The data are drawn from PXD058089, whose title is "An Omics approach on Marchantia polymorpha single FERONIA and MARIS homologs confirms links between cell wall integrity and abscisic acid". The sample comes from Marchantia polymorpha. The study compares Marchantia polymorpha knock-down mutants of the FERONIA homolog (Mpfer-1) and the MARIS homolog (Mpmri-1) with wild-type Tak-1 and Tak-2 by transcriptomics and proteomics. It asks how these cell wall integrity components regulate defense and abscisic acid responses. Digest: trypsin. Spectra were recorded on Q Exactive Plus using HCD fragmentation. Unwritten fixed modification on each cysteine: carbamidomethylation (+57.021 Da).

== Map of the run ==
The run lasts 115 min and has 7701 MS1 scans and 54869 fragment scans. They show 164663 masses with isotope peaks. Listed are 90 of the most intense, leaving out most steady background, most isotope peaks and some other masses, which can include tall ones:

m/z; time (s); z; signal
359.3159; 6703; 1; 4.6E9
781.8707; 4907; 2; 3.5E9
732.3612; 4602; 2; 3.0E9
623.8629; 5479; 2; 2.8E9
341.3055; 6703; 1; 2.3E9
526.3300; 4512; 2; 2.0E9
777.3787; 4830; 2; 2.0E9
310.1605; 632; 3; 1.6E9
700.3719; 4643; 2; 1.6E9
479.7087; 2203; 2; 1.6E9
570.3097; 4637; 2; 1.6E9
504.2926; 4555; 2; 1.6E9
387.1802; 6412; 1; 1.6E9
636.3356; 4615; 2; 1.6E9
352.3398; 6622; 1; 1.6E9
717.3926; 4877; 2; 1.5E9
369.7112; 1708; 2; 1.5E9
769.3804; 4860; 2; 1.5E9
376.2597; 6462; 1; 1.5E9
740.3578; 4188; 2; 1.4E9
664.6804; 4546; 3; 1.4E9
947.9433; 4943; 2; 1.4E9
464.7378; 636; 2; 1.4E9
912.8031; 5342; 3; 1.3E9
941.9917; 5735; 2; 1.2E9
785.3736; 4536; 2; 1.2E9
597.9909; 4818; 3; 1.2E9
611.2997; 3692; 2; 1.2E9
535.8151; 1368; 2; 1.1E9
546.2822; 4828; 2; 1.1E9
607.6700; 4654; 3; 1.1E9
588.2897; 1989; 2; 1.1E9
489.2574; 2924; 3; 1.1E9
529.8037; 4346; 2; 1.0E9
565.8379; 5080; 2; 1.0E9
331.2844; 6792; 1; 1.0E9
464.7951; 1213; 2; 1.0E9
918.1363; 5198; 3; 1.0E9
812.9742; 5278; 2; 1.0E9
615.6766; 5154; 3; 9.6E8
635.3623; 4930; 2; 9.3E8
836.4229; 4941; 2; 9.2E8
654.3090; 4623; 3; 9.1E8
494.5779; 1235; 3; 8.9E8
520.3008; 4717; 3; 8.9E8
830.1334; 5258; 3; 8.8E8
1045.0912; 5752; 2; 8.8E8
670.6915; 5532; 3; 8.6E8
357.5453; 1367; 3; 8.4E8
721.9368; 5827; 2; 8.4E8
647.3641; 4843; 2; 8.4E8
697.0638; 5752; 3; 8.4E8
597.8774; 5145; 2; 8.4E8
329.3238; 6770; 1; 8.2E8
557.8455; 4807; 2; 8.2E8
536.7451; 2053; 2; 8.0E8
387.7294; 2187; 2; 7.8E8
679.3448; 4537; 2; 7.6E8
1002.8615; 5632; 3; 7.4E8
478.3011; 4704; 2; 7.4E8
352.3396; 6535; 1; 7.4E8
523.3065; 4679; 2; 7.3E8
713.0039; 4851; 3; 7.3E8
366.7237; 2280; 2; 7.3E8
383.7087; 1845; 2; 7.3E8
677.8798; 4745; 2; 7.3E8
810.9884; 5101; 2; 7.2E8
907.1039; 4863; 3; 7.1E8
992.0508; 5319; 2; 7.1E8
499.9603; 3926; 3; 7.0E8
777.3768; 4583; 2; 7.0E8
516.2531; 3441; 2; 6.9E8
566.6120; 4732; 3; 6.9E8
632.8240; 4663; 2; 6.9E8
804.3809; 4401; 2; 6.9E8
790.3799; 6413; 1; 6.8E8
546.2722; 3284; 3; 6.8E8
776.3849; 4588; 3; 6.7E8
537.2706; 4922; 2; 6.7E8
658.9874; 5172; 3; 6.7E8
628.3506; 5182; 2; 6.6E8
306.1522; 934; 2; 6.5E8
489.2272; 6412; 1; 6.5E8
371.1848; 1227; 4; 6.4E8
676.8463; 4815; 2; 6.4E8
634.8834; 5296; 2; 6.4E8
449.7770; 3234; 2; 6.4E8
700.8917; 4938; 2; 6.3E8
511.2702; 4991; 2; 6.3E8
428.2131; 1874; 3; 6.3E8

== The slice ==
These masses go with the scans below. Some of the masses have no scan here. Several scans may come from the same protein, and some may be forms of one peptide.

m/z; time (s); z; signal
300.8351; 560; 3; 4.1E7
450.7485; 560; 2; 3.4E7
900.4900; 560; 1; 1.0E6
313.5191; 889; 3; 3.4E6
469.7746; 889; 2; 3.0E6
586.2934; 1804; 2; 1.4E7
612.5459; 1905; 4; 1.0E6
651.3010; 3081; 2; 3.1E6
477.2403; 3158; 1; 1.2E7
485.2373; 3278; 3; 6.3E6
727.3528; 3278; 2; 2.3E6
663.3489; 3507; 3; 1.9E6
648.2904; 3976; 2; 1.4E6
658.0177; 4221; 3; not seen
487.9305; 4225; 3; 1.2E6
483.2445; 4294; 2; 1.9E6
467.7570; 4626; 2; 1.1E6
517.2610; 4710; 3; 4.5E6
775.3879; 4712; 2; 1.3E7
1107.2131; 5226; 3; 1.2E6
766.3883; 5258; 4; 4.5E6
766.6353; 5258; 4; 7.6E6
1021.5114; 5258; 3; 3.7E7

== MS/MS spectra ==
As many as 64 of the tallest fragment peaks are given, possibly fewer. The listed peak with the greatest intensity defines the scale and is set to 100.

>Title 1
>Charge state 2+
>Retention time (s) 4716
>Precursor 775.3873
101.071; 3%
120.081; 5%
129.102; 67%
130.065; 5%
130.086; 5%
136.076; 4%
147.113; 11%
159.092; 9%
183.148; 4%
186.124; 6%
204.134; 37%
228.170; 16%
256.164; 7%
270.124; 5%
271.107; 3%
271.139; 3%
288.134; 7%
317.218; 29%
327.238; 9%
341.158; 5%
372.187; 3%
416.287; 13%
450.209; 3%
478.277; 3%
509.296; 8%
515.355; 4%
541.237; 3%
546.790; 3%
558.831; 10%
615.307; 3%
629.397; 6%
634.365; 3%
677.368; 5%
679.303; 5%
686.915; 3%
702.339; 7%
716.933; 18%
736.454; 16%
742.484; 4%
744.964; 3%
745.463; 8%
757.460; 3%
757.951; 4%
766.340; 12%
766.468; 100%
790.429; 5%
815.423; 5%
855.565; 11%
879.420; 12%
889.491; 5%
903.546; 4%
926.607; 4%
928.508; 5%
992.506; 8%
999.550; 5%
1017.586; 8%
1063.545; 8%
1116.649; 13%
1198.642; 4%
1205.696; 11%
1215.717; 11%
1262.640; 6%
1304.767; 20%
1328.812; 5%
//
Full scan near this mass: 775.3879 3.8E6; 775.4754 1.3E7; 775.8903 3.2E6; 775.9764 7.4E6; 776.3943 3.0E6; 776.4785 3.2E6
Possible sequences: {"WTAQALLSGAEQM[Oxidation]K": "99%"}
Source protein: Eukaryotic translation initiation factor 3 subunit D (AXG93_4794s1230, A0A176VGQ9)
Peak labels:
147.113 y1
679.303 y6
766.340 y7
879.420 y8
992.506 y9
1063.545 y10
1262.640 y12
288.134 b2
129.102 y1-H2O
130.086 y1-NH3
615.307 y6-CH4SO
702.339 y7-CH4SO
815.423 y8-CH4SO
928.508 y9-CH4SO
999.550 y10-CH4SO
1198.642 y12-CH4SO
270.124 b2-H2O
341.158 b3-H2O
541.237 b5-NH3
101.071 immonium Q
159.092 immonium W

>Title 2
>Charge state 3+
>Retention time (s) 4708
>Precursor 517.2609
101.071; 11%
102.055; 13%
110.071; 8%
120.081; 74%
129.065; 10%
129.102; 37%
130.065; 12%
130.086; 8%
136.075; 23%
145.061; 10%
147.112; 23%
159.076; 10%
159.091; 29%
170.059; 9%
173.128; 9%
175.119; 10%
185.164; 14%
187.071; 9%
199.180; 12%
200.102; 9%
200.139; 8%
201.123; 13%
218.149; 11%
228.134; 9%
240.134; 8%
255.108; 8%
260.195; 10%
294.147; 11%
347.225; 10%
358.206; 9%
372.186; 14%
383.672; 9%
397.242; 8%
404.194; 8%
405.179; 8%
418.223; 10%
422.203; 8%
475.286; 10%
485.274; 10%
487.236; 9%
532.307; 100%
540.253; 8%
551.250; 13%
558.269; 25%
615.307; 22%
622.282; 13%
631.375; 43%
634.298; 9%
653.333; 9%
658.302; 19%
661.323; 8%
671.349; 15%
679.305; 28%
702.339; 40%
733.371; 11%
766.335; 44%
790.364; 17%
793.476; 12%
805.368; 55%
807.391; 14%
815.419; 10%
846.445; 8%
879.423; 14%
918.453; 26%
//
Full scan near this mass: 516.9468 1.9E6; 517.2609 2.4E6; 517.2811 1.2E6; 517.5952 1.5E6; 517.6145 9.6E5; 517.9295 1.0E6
The same neutral mass as scan 1, in a different charge state and at about the same time. Shared peaks include scan 1's y1, y6, y7 and y8.
Possible sequences: {"WTAQALLSGAEQM[Oxidation]K": "99%"}
Source protein: Eukaryotic translation initiation factor 3 subunit D (AXG93_4794s1230, A0A176VGQ9)
Peak labels:
147.112 y1
294.147 y2
422.203 y3
551.250 y4
622.282 y5
679.305 y6
766.335 y7
383.672 y7^2+
879.423 y8
487.236 b4
558.269 b5
671.349 b6
129.102 y1-H2O
130.086 y1-NH3
358.206 y3-CH4SO
404.194 y3-H2O
405.179 y3-NH3
615.307 y6-CH4SO
702.339 y7-CH4SO
815.419 y8-CH4SO
540.253 b5-H2O
653.333 b6-H2O
372.186 internal-TAQA
101.071 immonium Q
102.055 immonium E
159.091 immonium W
Likely also present: KEDIDGFLVGGASLK [z=3] - y2 260.195, y3 347.225, y5 475.286, y6 532.307, y7 631.375, b6 658.302, b7 805.368, b8 918.453

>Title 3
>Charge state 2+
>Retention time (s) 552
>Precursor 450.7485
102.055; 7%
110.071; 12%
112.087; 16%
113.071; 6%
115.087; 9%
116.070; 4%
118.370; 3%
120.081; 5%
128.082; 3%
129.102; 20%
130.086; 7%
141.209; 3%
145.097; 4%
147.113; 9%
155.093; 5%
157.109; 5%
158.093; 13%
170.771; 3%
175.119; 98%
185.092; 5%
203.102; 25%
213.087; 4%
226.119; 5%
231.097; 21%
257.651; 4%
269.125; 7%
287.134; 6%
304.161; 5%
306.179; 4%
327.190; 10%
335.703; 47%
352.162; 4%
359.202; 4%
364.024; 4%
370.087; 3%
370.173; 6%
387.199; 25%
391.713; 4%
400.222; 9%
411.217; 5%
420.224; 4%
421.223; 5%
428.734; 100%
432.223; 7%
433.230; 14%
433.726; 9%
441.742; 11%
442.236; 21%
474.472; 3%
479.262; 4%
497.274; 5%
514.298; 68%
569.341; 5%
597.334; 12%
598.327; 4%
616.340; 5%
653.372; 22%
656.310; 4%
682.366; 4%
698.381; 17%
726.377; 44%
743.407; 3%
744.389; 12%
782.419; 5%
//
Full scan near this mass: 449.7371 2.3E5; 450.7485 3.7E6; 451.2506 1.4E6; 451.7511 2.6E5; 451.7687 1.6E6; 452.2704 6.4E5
Possible sequences: {"TERPLER": "98%"}
Source protein: Eukaryotic translation initiation factor 3 subunit D (AXG93_4794s1230, A0A176VGQ9)
Peak labels:
175.119 y1
304.161 y2
514.298 y4
257.651 y4^2+
335.703 y5^2+
400.222 y6^2+
231.097 b2
387.199 b3
597.334 b5
726.377 b6
157.109 y1-H2O
158.093 y1-NH3
287.134 y2-NH3
497.274 y4-NH3
653.372 y5-NH3
327.190 y5-NH3^2+
782.419 y6-NH3
391.713 y6-NH3^2+
213.087 b2-H2O
370.173 b3-NH3
203.102 a2
359.202 a3
569.341 a5
698.381 a6
441.742 parent-H2O^2+
442.236 parent-NH3^2+
102.055 immonium E
112.087 immonium R-NH3

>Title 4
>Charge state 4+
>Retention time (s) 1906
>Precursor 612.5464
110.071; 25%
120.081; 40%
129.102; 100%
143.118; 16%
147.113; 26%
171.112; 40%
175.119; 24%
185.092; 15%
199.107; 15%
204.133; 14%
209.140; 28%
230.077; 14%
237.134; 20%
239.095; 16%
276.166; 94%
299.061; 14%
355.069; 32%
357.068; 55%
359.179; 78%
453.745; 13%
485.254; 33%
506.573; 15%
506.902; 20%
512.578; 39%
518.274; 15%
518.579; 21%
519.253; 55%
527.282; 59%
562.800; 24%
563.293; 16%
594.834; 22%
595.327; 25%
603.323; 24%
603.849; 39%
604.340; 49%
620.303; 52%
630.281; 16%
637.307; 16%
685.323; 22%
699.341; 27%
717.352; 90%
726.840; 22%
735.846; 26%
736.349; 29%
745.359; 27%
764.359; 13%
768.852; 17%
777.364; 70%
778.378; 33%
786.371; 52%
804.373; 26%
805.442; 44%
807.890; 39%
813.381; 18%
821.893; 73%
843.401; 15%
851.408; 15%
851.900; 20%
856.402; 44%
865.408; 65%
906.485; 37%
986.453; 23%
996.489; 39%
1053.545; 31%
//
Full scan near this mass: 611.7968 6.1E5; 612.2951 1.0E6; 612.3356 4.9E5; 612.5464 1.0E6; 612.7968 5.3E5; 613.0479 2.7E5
Possible sequences: {"QGRPSSQLRDDETTASPTGADTR isolated at M+1": "90%"}
Source protein: Uncharacterized protein (AXG93_3102s1060, A0A176W869)
Peak labels:
175.119 y1
276.166 y2
519.253 y5
620.303 y6
717.352 y7
359.179 y7^2+
804.373 y8
563.293 b10^2+
685.323 b12^2+
735.846 b13^2+
786.371 b14^2+
821.893 b15^2+
865.408 b16^2+
699.341 y7-H2O
726.840 b13-H2O^2+
777.364 b14-H2O^2+
813.381 b15-NH3^2+
856.402 b16-H2O^2+
171.112 internal-PT-CO
185.092 internal-PS
199.107 internal-PT
736.349 b13^2+ isotope

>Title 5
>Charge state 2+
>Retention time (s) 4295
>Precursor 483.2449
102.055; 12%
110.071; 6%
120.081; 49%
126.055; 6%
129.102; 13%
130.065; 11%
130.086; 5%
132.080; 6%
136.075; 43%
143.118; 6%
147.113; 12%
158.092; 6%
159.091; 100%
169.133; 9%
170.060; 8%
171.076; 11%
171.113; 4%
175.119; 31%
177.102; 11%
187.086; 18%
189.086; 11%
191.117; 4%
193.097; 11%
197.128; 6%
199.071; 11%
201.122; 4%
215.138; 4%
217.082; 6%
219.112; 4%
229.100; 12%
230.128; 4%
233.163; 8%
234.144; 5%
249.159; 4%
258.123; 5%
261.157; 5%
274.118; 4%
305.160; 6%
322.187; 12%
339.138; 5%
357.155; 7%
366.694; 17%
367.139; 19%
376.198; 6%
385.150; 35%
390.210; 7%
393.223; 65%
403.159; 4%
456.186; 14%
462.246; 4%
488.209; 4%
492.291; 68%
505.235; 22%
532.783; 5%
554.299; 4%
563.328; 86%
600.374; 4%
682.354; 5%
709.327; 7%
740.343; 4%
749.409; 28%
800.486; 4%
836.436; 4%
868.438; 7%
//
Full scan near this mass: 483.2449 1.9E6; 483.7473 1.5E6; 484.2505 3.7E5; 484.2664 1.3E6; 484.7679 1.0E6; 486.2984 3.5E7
Possible sequences: {"ESWAVAFR": "99%"}
Source protein: Carbohydrate kinase FGGY C-terminal domain-containing protein (AXG93_4875s1270, A0A176WMM6)
Peak labels:
175.119 y1
322.187 y2
393.223 y3
492.291 y4
563.328 y5
749.409 y6
836.436 y7
217.082 b2
403.159 b3
158.092 y1-NH3
305.160 y2-NH3
376.198 y3-NH3
366.694 y6-NH3^2+
199.071 b2-H2O
385.150 b3-H2O
456.186 b4-H2O
102.055 a1
189.086 a2
143.118 internal-AV-CO
171.113 internal-AV
191.117 internal-AF-CO
219.112 internal-AF
230.128 internal-WA-CO
258.123 internal-WA
274.118 internal-SW
120.081 immonium F
159.091 immonium W

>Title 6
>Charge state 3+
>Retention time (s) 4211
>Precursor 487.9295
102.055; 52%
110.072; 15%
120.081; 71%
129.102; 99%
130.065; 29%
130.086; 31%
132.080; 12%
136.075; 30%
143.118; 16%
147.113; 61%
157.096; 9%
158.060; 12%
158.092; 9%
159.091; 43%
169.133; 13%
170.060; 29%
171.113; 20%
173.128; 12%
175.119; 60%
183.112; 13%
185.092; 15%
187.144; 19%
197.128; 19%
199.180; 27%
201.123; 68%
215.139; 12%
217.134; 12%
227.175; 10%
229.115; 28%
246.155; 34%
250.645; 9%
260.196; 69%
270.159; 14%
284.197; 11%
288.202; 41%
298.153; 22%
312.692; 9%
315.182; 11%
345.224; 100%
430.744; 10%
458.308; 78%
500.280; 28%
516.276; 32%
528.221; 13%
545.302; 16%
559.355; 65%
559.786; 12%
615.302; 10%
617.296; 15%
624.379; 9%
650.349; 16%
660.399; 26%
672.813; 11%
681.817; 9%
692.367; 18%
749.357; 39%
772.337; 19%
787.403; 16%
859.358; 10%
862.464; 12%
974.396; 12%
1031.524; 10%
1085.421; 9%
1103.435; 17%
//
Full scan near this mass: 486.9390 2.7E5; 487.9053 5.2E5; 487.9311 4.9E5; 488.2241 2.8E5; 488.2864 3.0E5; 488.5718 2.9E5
Possible sequences: {"WKLDEETTLVAR isolated at M+1": "99%"}
Source protein: Eukaryotic translation initiation factor 3 subunit D (AXG93_4794s1230, A0A176VGQ9)
Peak labels:
175.119 y1
246.155 y2
345.224 y3
458.308 y4
559.355 y5
660.399 y6
315.182 b2
158.092 b2^2+
298.153 b2-NH3
284.197 internal-LVA
102.055 immonium E
159.091 immonium W

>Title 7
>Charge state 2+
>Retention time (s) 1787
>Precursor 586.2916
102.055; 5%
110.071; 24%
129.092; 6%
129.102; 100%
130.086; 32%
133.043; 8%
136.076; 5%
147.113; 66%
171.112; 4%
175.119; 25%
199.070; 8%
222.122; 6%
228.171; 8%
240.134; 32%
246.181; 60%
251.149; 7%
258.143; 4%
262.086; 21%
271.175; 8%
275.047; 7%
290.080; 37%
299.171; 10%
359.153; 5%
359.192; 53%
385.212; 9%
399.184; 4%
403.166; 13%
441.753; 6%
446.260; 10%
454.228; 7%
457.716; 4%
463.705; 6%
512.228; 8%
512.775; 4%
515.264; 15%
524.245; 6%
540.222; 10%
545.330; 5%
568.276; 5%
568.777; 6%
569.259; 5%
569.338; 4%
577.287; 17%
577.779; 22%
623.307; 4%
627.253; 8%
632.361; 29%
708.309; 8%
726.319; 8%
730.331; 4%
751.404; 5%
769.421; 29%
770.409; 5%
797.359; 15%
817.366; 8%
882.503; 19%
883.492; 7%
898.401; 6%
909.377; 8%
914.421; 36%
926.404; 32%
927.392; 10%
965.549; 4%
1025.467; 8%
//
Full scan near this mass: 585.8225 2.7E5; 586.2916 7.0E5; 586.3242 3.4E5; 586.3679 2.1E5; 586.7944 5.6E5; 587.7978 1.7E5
Possible sequences: {"CELHSVAEVK": "99%"}
Source protein: Eukaryotic translation initiation factor 3 subunit D (AXG93_4794s1230, A0A176VGQ9)
Peak labels:
147.113 y1
246.181 y2
446.260 y4
545.330 y5
632.361 y6
769.421 y7
385.212 y7^2+
882.503 y8
441.753 y8^2+
290.080 b2
403.166 b3
540.222 b4
627.253 b5
726.319 b6
797.359 b7
399.184 b7^2+
926.404 b8
463.705 b8^2+
1025.467 b9
129.102 y1-H2O
130.086 y1-NH3
228.171 y2-H2O
751.404 y7-H2O
708.309 b6-H2O
133.043 a1
262.086 a2
512.228 a4
898.401 a8
577.287 parent-H2O^2+
577.779 parent-NH3^2+
171.112 internal-VA
240.134 internal-SVA-H2O
251.149 internal-LH
258.143 internal-SVA
102.055 immonium E
110.071 immonium H

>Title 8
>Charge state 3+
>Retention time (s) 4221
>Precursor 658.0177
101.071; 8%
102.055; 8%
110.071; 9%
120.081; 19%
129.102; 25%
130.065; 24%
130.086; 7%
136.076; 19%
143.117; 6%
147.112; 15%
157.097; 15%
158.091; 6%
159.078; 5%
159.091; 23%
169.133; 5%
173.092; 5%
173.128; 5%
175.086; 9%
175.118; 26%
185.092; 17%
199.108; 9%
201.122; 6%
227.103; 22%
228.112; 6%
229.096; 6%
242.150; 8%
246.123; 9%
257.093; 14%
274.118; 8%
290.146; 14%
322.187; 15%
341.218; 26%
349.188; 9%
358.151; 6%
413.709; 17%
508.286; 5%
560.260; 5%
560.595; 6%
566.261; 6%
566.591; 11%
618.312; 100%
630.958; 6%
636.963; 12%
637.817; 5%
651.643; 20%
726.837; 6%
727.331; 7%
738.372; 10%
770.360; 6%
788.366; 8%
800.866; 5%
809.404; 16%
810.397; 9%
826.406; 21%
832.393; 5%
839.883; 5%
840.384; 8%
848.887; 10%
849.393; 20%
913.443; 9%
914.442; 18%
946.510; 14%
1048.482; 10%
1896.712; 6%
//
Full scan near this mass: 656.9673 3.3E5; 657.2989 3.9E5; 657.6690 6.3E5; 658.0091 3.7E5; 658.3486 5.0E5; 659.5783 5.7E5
Possible sequences: {"SPVLQHVGGALSPEMQPPK": "90%"}
Source protein: Carbohydrate kinase FGGY C-terminal domain-containing protein (AXG93_4875s1270, A0A176WMM6)
Peak labels:
147.112 y1
341.218 y3
826.406 y7
413.709 y7^2+
913.443 y8
185.092 b2
946.510 b10
129.102 y1-H2O
130.086 y1-NH3
157.097 a2
101.071 immonium Q
102.055 immonium E
110.071 immonium H

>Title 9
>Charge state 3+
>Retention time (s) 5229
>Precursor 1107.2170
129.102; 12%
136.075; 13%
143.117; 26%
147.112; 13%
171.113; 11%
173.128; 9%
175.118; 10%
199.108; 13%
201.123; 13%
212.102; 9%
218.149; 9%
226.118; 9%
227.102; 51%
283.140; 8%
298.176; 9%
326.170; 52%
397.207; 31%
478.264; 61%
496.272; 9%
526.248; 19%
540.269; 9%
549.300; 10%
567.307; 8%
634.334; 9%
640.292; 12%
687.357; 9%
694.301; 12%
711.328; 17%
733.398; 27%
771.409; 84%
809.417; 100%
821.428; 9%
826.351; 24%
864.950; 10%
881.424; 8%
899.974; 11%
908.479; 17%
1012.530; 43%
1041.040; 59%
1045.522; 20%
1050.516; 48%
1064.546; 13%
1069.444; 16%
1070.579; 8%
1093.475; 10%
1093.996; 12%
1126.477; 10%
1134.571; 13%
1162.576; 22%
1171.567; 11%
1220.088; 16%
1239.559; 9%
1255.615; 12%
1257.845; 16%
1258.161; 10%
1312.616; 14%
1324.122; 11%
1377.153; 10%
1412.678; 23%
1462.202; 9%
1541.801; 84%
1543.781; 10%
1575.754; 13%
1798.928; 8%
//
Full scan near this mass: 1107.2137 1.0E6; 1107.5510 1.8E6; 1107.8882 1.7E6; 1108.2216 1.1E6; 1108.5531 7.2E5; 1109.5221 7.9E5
Possible sequences: {"AVPEVAENADGWGPGAASVPASLQHVPYAPFSK": "99%"}
Source protein: Eukaryotic translation initiation factor 3 subunit D (AXG93_4794s1230, A0A176VGQ9)
Peak labels:
147.112 y1
478.264 y4
549.300 y5
809.417 y7
908.479 y8
1045.522 y9
687.357 y12^2+
1541.801 y14
771.409 y14^2+
1798.928 y17
899.974 y17^2+
1012.530 y20^2+
1041.040 y21^2+
1162.576 y23^2+
1220.088 y24^2+
1255.615 y25^2+
1312.616 y26^2+
1377.153 y27^2+
1412.678 y28^2+
1462.202 y29^2+
171.113 b2
397.207 b4
496.272 b5
567.307 b6
881.424 b9
1239.559 b12
129.102 y1-H2O
143.117 a2
173.128 internal-SL-CO
199.108 internal-PE-CO
201.123 internal-SL
212.102 internal-GPG
226.118 internal-PGA
227.102 internal-PE
283.140 internal-GPGA
326.170 internal-VPE
526.248 internal-PEVAE
640.292 internal-PEVAEN
136.075 immonium Y

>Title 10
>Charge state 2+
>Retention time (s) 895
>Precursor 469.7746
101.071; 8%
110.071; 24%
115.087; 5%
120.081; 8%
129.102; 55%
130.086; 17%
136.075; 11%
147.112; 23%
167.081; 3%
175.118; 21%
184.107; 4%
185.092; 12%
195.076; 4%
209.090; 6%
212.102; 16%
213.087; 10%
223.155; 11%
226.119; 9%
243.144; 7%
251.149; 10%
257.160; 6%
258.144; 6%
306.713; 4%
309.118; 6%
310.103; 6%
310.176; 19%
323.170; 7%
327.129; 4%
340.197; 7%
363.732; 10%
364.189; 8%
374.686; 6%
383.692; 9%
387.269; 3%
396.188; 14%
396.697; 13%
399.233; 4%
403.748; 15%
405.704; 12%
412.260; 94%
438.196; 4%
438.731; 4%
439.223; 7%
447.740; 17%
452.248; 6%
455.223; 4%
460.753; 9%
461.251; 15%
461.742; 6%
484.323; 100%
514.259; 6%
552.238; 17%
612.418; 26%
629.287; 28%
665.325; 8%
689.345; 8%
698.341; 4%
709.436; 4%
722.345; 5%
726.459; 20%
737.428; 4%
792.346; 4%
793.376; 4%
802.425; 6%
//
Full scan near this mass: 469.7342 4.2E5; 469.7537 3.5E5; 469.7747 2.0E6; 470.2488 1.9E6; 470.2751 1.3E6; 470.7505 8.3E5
Possible sequences: {"DPNKPIVR": "99%"}
Source protein: Eukaryotic translation initiation factor 3 subunit D (AXG93_4794s1230, A0A176VGQ9)
Peak labels:
175.118 y1
387.269 y3
484.323 y4
612.418 y5
306.713 y5^2+
726.459 y6
363.732 y6^2+
412.260 y7^2+
213.087 b2
327.129 b3
455.223 b4
257.160 y2-NH3
709.436 y6-NH3
403.748 y7-NH3^2+
195.076 b2-H2O
309.118 b3-H2O
310.103 b3-NH3
438.196 b4-NH3
185.092 a2
184.107 internal-PN-CO
212.102 internal-PN
243.144 internal-NK
340.197 internal-PNK
Likely also present: HLDGEIQK [z=2] - y1 147.112, b2 251.149, b5 552.238, b6 665.325, y6 689.345, b7 793.376, y7 802.425

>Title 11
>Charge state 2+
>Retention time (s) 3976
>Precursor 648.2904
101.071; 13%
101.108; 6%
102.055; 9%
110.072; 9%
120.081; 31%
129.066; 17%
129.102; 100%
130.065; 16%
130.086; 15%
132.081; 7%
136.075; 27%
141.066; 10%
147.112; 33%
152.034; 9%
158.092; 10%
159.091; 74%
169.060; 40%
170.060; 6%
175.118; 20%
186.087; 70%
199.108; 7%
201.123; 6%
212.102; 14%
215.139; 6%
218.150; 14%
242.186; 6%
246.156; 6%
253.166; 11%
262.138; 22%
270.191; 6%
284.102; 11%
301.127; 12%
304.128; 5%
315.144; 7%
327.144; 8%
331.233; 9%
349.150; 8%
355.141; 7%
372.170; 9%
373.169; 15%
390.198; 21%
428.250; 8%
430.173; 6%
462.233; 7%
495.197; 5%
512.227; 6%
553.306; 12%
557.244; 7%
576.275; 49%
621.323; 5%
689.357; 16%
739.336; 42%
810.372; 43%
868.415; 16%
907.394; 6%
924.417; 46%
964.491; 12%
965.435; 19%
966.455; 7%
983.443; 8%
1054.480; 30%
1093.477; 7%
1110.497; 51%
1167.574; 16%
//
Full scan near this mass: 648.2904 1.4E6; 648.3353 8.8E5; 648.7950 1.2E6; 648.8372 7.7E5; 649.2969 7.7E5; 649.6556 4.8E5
Possible sequences: {"GQWNAYWQDK": "90%"}
Source protein: Eukaryotic translation initiation factor 3 subunit D (AXG93_4794s1230, A0A176VGQ9)
Peak labels:
147.112 y1
262.138 y2
390.198 y3
576.275 y4
739.336 y5
810.372 y6
924.417 y7
1110.497 y8
186.087 b2
557.244 b5
129.102 y1-H2O
130.086 y1-NH3
373.169 y3-NH3
907.394 y7-NH3
1093.477 y8-NH3
169.060 b2-NH3
355.141 b3-NH3
158.092 a2
301.127 internal-WN
315.144 internal-QW
349.150 internal-NAY
430.173 internal-WQD
101.071 immonium Q
101.108 immonium K
136.075 immonium Y
159.091 immonium W

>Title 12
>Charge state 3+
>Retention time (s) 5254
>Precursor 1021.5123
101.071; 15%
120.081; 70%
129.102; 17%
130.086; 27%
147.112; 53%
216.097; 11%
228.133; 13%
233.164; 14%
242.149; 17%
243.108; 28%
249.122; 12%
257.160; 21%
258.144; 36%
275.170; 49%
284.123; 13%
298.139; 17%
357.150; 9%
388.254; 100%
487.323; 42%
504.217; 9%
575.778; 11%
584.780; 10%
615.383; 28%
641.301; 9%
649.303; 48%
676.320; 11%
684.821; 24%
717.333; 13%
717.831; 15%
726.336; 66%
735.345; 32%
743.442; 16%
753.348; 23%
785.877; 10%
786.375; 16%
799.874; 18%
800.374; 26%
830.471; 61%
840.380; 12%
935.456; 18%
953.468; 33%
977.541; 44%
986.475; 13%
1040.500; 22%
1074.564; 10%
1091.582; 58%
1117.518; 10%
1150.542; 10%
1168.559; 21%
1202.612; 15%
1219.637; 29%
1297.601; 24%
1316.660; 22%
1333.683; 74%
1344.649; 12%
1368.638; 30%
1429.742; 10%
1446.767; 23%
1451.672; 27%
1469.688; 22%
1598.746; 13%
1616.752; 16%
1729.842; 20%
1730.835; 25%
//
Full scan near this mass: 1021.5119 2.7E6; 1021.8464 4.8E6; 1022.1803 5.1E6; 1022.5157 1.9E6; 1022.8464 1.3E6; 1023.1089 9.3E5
Possible sequences: {"DSINSVHSLSQEATFINQNFSQQVLQK": "99%"}
Source protein: Eukaryotic translation initiation factor 3 subunit D (AXG93_4794s1230, A0A176VGQ9)
Peak labels:
147.112 y1
275.170 y2
388.254 y3
487.323 y4
615.383 y5
743.442 y6
830.471 y7
977.541 y8
1091.582 y9
1219.637 y10
1333.683 y11
1446.767 y12
753.348 b7
840.380 b8
953.468 b9
1040.500 b10
1168.559 b11
584.780 b11^2+
1297.601 b12
649.303 b12^2+
1368.638 b13
684.821 b13^2+
1469.688 b14
735.345 b14^2+
1616.752 b15
1729.842 b16
986.475 b18^2+
129.102 y1-H2O
130.086 y1-NH3
257.160 y2-H2O
258.144 y2-NH3
1074.564 y9-NH3
1202.612 y10-NH3
1316.660 y11-NH3
1429.742 y12-NH3
298.139 b3-H2O
935.456 b9-H2O
1150.542 b11-H2O
575.778 b11-H2O^2+
1451.672 b14-H2O
726.336 b14-H2O^2+
1598.746 b15-H2O
799.874 b15-H2O^2+
216.097 internal-SQ
228.133 internal-IN
242.149 internal-LQ
243.108 internal-NQ
249.122 internal-TF
357.150 internal-NQN
504.217 internal-NQNF
101.071 immonium Q
120.081 immonium F
800.374 b15-H2O^2+ isotope
1730.835 b16 isotope

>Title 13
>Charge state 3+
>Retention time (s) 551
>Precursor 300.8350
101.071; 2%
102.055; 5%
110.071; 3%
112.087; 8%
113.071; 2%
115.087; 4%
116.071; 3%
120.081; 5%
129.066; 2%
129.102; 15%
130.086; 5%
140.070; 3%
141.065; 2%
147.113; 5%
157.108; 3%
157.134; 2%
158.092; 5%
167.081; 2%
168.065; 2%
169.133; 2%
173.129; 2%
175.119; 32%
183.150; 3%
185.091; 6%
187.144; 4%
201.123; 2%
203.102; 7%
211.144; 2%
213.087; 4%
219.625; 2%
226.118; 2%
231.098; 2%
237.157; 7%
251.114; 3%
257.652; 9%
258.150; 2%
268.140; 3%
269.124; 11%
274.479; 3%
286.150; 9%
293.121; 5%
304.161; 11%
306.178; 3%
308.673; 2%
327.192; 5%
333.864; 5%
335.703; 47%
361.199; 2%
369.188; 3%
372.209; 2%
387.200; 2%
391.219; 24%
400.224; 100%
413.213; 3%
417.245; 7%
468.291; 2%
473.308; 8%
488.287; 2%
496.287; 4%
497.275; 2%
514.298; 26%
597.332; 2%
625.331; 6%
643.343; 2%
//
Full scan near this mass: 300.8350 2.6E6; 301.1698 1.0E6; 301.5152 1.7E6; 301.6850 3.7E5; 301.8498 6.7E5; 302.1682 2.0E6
Same neutral mass as scan 3, at another charge and at about the same time. Recurring here: that scan's b3, b5, y1, y2, y4, y4^2+, y5^2+ and y6^2+.
Possible sequences: {"TERPLER": "99%"}
Source protein: Eukaryotic translation initiation factor 3 subunit D (AXG93_4794s1230, A0A176VGQ9)
Peak labels:
175.119 y1
304.161 y2
417.245 y3
514.298 y4
257.652 y4^2+
335.703 y5^2+
400.224 y6^2+
231.098 b2
387.200 b3
597.332 b5
157.108 y1-H2O
158.092 y1-NH3
286.150 y2-H2O
496.287 y4-H2O
497.275 y4-NH3
327.192 y5-NH3^2+
391.219 y6-H2O^2+
213.087 b2-H2O
369.188 b3-H2O
203.102 a2
183.150 internal-PL-CO
211.144 internal-PL
102.055 immonium E
112.087 immonium R-NH3

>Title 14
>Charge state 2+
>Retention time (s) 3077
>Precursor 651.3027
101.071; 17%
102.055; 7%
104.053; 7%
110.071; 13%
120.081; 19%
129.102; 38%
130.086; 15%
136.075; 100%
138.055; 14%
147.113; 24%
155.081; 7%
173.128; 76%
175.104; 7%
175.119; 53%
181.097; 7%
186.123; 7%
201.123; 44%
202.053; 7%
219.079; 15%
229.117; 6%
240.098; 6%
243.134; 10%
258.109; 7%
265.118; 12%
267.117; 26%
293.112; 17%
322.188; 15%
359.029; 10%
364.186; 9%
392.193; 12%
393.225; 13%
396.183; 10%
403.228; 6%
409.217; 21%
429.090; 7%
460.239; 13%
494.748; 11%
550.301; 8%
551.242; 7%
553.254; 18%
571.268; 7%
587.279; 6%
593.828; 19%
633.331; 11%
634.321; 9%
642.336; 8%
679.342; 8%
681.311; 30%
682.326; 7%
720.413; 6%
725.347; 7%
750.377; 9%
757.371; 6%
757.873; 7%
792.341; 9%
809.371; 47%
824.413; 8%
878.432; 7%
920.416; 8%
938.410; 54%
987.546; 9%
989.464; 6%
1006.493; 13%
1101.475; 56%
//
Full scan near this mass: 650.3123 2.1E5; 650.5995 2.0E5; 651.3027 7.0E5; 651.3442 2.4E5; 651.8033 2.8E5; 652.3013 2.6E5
Possible sequences: {"SLYEQQCAFR": "99%"}
Source protein: Carbohydrate kinase FGGY C-terminal domain-containing protein (AXG93_4875s1270, A0A176WMM6)
Peak labels:
175.119 y1
322.188 y2
393.225 y3
553.254 y4
681.311 y5
809.371 y6
938.410 y7
1101.475 y8
551.242 y8^2+
201.123 b2
364.186 b3
792.341 y6-NH3
173.128 a2
240.098 internal-EQ-H2O
258.109 internal-EQ
265.118 internal-YE-CO
293.112 internal-YE
101.071 immonium Q
102.055 immonium E
120.081 immonium F
136.075 immonium Y

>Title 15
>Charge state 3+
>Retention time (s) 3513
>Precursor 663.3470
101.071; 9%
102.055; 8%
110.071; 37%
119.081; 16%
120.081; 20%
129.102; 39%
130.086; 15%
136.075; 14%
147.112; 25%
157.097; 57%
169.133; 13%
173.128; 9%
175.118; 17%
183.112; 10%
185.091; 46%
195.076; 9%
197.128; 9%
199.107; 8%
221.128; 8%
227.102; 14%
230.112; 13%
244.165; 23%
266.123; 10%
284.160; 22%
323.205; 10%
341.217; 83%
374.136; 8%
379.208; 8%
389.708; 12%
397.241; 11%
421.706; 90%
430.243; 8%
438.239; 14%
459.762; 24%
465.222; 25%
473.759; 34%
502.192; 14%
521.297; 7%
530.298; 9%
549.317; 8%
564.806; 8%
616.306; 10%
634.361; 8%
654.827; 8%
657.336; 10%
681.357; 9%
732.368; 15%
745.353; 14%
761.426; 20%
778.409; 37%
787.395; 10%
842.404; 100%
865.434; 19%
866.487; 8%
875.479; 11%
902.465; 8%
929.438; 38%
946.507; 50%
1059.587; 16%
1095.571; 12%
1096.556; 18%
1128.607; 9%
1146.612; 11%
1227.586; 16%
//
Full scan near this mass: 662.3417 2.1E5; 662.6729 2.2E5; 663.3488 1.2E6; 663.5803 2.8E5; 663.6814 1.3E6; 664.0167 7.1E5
Compared with scan 8, the neutral mass is about 15.99 Da heavier. Shared peaks include that scan's b2, b10, y1 and y3. Moved by the same mass, divided by the ion's charge: that scan's y7 to 842.404, y7^2+ to 421.706, y8 to 929.438.
Possible sequences: {"SPVLQHVGGALSPEM[Oxidation]QPPK": "99%"}
Source protein: Carbohydrate kinase FGGY C-terminal domain-containing protein (AXG93_4875s1270, A0A176WMM6)
Peak labels:
147.112 y1
244.165 y2
341.217 y3
616.306 y5
745.353 y6
842.404 y7
421.706 y7^2+
929.438 y8
465.222 y8^2+
1227.586 y12
732.368 y14^2+
902.465 y17^2+
185.091 b2
284.160 b3
397.241 b4
761.426 b7
875.479 b9
438.239 b9^2+
946.507 b10
473.759 b10^2+
1059.587 b11
530.298 b11^2+
1146.612 b12
129.102 y1-H2O
130.086 y1-NH3
323.205 y3-H2O
681.357 y6-CH4SO
778.409 y7-CH4SO
389.708 y7-CH4SO^2+
865.434 y8-CH4SO
654.827 y13-H2O^2+
787.395 y15-H2O^2+
521.297 b11-H2O^2+
1128.607 b12-H2O
564.806 b12-H2O^2+
157.097 a2
657.336 parent-H2O^3+
169.133 internal-PV-CO
197.128 internal-PV
199.107 internal-PE-CO
227.102 internal-PE
266.123 internal-QH
374.136 internal-PEM[Oxidation]
379.208 internal-LQH
502.192 internal-PEM[Oxidation]Q
101.071 immonium Q
102.055 immonium E
110.071 immonium H

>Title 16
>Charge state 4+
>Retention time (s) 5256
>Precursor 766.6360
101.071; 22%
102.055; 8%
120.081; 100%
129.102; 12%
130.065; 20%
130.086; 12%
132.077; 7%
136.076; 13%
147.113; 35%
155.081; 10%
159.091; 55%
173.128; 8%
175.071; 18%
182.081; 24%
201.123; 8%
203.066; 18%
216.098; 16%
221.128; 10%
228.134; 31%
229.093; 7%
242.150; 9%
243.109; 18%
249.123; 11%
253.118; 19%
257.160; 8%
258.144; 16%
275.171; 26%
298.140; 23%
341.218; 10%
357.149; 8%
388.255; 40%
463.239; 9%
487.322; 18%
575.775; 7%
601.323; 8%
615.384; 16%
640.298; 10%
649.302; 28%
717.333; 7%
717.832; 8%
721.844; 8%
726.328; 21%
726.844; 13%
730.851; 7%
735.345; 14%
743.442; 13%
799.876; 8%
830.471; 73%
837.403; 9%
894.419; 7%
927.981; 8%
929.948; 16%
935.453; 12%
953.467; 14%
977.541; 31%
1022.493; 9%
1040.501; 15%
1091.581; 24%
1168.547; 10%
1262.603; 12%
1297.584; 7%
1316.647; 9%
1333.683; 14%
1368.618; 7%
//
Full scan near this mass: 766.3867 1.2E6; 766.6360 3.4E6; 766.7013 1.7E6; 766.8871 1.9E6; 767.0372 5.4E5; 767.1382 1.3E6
Possible sequences: {"DSINSVHSLSQEATFINQNFSQQVLQK isolated at M+1": "99%"}
Source protein: Eukaryotic translation initiation factor 3 subunit D (AXG93_4794s1230, A0A176VGQ9)
Peak labels:
147.113 y1
275.171 y2
388.255 y3
487.322 y4
615.384 y5
743.442 y6
830.471 y7
977.541 y8
1091.581 y9
1333.683 y11
203.066 b2
953.467 b9
1040.501 b10
1168.547 b11
649.302 b12^2+
735.345 b14^2+
129.102 y1-H2O
130.086 y1-NH3
257.160 y2-H2O
258.144 y2-NH3
601.323 y10-H2O^2+
1316.647 y11-NH3
298.140 b3-H2O
935.453 b9-H2O
1022.493 b10-H2O
575.775 b11-H2O^2+
640.298 b12-H2O^2+
799.876 b15-H2O^2+
175.071 a2
173.128 internal-SI-CO
201.123 internal-SI
216.098 internal-SQ
221.128 internal-TF-CO
228.134 internal-IN
242.150 internal-LQ
243.109 internal-NQ
249.123 internal-TF
341.218 internal-QVL
357.149 internal-NQN
101.071 immonium Q
102.055 immonium E
120.081 immonium F

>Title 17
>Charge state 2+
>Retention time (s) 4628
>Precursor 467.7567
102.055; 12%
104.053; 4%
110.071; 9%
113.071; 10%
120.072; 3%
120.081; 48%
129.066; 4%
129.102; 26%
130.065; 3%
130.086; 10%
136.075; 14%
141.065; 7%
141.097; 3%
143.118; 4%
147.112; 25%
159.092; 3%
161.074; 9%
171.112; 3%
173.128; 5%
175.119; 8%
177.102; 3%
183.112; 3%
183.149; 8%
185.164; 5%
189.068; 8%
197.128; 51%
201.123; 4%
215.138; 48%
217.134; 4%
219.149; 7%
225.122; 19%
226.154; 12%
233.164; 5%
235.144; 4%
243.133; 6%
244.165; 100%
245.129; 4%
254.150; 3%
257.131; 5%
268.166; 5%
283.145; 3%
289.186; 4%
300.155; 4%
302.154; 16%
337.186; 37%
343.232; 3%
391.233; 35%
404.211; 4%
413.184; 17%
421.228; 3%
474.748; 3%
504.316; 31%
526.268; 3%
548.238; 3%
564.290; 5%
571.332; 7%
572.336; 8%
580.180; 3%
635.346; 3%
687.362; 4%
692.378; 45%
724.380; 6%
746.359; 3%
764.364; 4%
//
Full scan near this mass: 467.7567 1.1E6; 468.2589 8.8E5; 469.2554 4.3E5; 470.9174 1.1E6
Possible sequences: {"ELGMLFPK": "99%"}
Source protein: Uncharacterized protein (AXG93_3102s1060, A0A176W869)
Peak labels:
147.112 y1
244.165 y2
391.233 y3
504.316 y4
692.378 y6
243.133 b2
300.155 b3
129.102 y1-H2O
130.086 y1-NH3
226.154 y2-H2O
225.122 b2-H2O
413.184 b4-H2O
526.268 b5-H2O
102.055 a1
215.138 a2
143.118 internal-LG-CO
161.074 internal-GM-CO
171.112 internal-LG
189.068 internal-GM
245.129 internal-ML
302.154 internal-LGM
104.053 immonium M
120.081 immonium F

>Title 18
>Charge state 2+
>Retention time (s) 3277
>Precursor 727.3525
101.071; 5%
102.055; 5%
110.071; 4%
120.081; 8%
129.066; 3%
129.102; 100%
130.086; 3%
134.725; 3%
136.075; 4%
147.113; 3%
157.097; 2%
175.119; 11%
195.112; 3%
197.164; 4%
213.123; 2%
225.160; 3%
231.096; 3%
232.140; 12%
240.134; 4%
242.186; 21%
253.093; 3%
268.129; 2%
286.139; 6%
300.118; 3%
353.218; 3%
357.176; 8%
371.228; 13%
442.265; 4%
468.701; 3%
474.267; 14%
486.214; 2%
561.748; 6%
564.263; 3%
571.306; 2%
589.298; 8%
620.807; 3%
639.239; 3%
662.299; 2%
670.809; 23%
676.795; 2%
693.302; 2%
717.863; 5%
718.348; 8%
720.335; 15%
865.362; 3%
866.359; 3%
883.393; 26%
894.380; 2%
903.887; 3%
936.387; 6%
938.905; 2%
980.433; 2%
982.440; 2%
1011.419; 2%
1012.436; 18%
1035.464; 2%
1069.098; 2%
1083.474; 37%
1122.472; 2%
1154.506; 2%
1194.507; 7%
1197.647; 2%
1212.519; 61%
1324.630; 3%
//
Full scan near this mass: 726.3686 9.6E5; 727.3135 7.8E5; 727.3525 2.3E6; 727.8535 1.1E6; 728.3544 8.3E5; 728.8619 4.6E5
Possible sequences: {"LKEAEYMDLEGR": "99%"}
Source protein: LUC7 related protein (AXG93_1593s1140, A0A176WNV6)
Peak labels:
175.119 y1
232.140 y2
474.267 y4
589.298 y5
720.335 y6
883.393 y7
1012.436 y8
1083.474 y9
1212.519 y10
670.809 y11^2+
242.186 b2
371.228 b3
442.265 b4
571.306 b5
980.433 b8
1194.507 y10-H2O
662.299 y11-NH3^2+
225.160 b2-NH3
353.218 b3-H2O
718.348 parent-H2O^2+
102.055 immonium E
136.075 immonium Y
Likely also present: SPDSHDIAFNAYRDESSQQETESVAGDEHHDR [z=5] - b3 300.118, y4 564.263, b6 639.239, y5 693.302, y8 936.387, y9 1035.464

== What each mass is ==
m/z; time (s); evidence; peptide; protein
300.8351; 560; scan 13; TERPLER; Eukaryotic translation initiation factor 3 subunit D (A0A176VGQ9)
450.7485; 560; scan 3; TERPLER; Eukaryotic translation initiation factor 3 subunit D (A0A176VGQ9)
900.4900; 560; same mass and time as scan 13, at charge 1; TERPLER; Eukaryotic translation initiation factor 3 subunit D (A0A176VGQ9)
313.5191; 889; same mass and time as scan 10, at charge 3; DPNKPIVR; Eukaryotic translation initiation factor 3 subunit D (A0A176VGQ9)
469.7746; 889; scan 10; DPNKPIVR; Eukaryotic translation initiation factor 3 subunit D (A0A176VGQ9)
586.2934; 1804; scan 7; CELHSVAEVK; Eukaryotic translation initiation factor 3 subunit D (A0A176VGQ9)
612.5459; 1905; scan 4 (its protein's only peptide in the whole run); QGRPSSQLRDDETTASPTGADTR isolated at M+1; Uncharacterized protein (A0A176W869) (rests on one peptide)
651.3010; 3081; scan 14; SLYEQQCAFR; Carbohydrate kinase FGGY C-terminal domain-containing protein (A0A176WMM6)
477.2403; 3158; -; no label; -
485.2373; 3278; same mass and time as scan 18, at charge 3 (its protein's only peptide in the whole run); LKEAEYMDLEGR; LUC7 related protein (A0A176WNV6) (rests on one peptide)
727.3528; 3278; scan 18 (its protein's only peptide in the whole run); LKEAEYMDLEGR; LUC7 related protein (A0A176WNV6) (rests on one peptide)
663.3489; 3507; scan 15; SPVLQHVGGALSPEM[Oxidation]QPPK; Carbohydrate kinase FGGY C-terminal domain-containing protein (A0A176WMM6)
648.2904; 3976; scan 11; GQWNAYWQDK; Eukaryotic translation initiation factor 3 subunit D (A0A176VGQ9)
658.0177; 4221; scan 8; SPVLQHVGGALSPEMQPPK; Carbohydrate kinase FGGY C-terminal domain-containing protein (A0A176WMM6)
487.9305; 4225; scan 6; WKLDEETTLVAR isolated at M+1; Eukaryotic translation initiation factor 3 subunit D (A0A176VGQ9)
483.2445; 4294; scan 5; ESWAVAFR; Carbohydrate kinase FGGY C-terminal domain-containing protein (A0A176WMM6)
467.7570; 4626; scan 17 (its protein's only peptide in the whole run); ELGMLFPK; Uncharacterized protein (A0A176W869) (rests on one peptide)
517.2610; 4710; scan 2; WTAQALLSGAEQM[Oxidation]K; Eukaryotic translation initiation factor 3 subunit D (A0A176VGQ9)
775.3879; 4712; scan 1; WTAQALLSGAEQM[Oxidation]K; Eukaryotic translation initiation factor 3 subunit D (A0A176VGQ9)
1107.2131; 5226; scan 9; AVPEVAENADGWGPGAASVPASLQHVPYAPFSK; Eukaryotic translation initiation factor 3 subunit D (A0A176VGQ9)
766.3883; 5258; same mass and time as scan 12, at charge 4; DSINSVHSLSQEATFINQNFSQQVLQK; Eukaryotic translation initiation factor 3 subunit D (A0A176VGQ9)
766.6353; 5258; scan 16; DSINSVHSLSQEATFINQNFSQQVLQK isolated at M+1; Eukaryotic translation initiation factor 3 subunit D (A0A176VGQ9)
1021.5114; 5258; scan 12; DSINSVHSLSQEATFINQNFSQQVLQK; Eukaryotic translation initiation factor 3 subunit D (A0A176VGQ9)

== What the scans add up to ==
- Scans 1, 2, 3, 6, 7, 9, 10, 11, 12, 13 and 16: 8 peptides of Eukaryotic translation initiation factor 3 subunit D (AXG93_4794s1230, A0A176VGQ9). These scans cover residues 8-40, 142-151, 212-218, 306-332, 362-383, 432-445 and 508-515 of its 561 residues.
- Scans 4 and 17: 2 peptides of Uncharacterized protein (AXG93_3102s1060, A0A176W869). These scans cover residues 247-254 and 262-284 of its 369 residues.
- Scans 5, 8, 14 and 15: 3 peptides of Carbohydrate kinase FGGY C-terminal domain-containing protein (AXG93_4875s1270, A0A176WMM6). These scans cover residues 227-245, 255-262 and 649-658 of its 666 residues.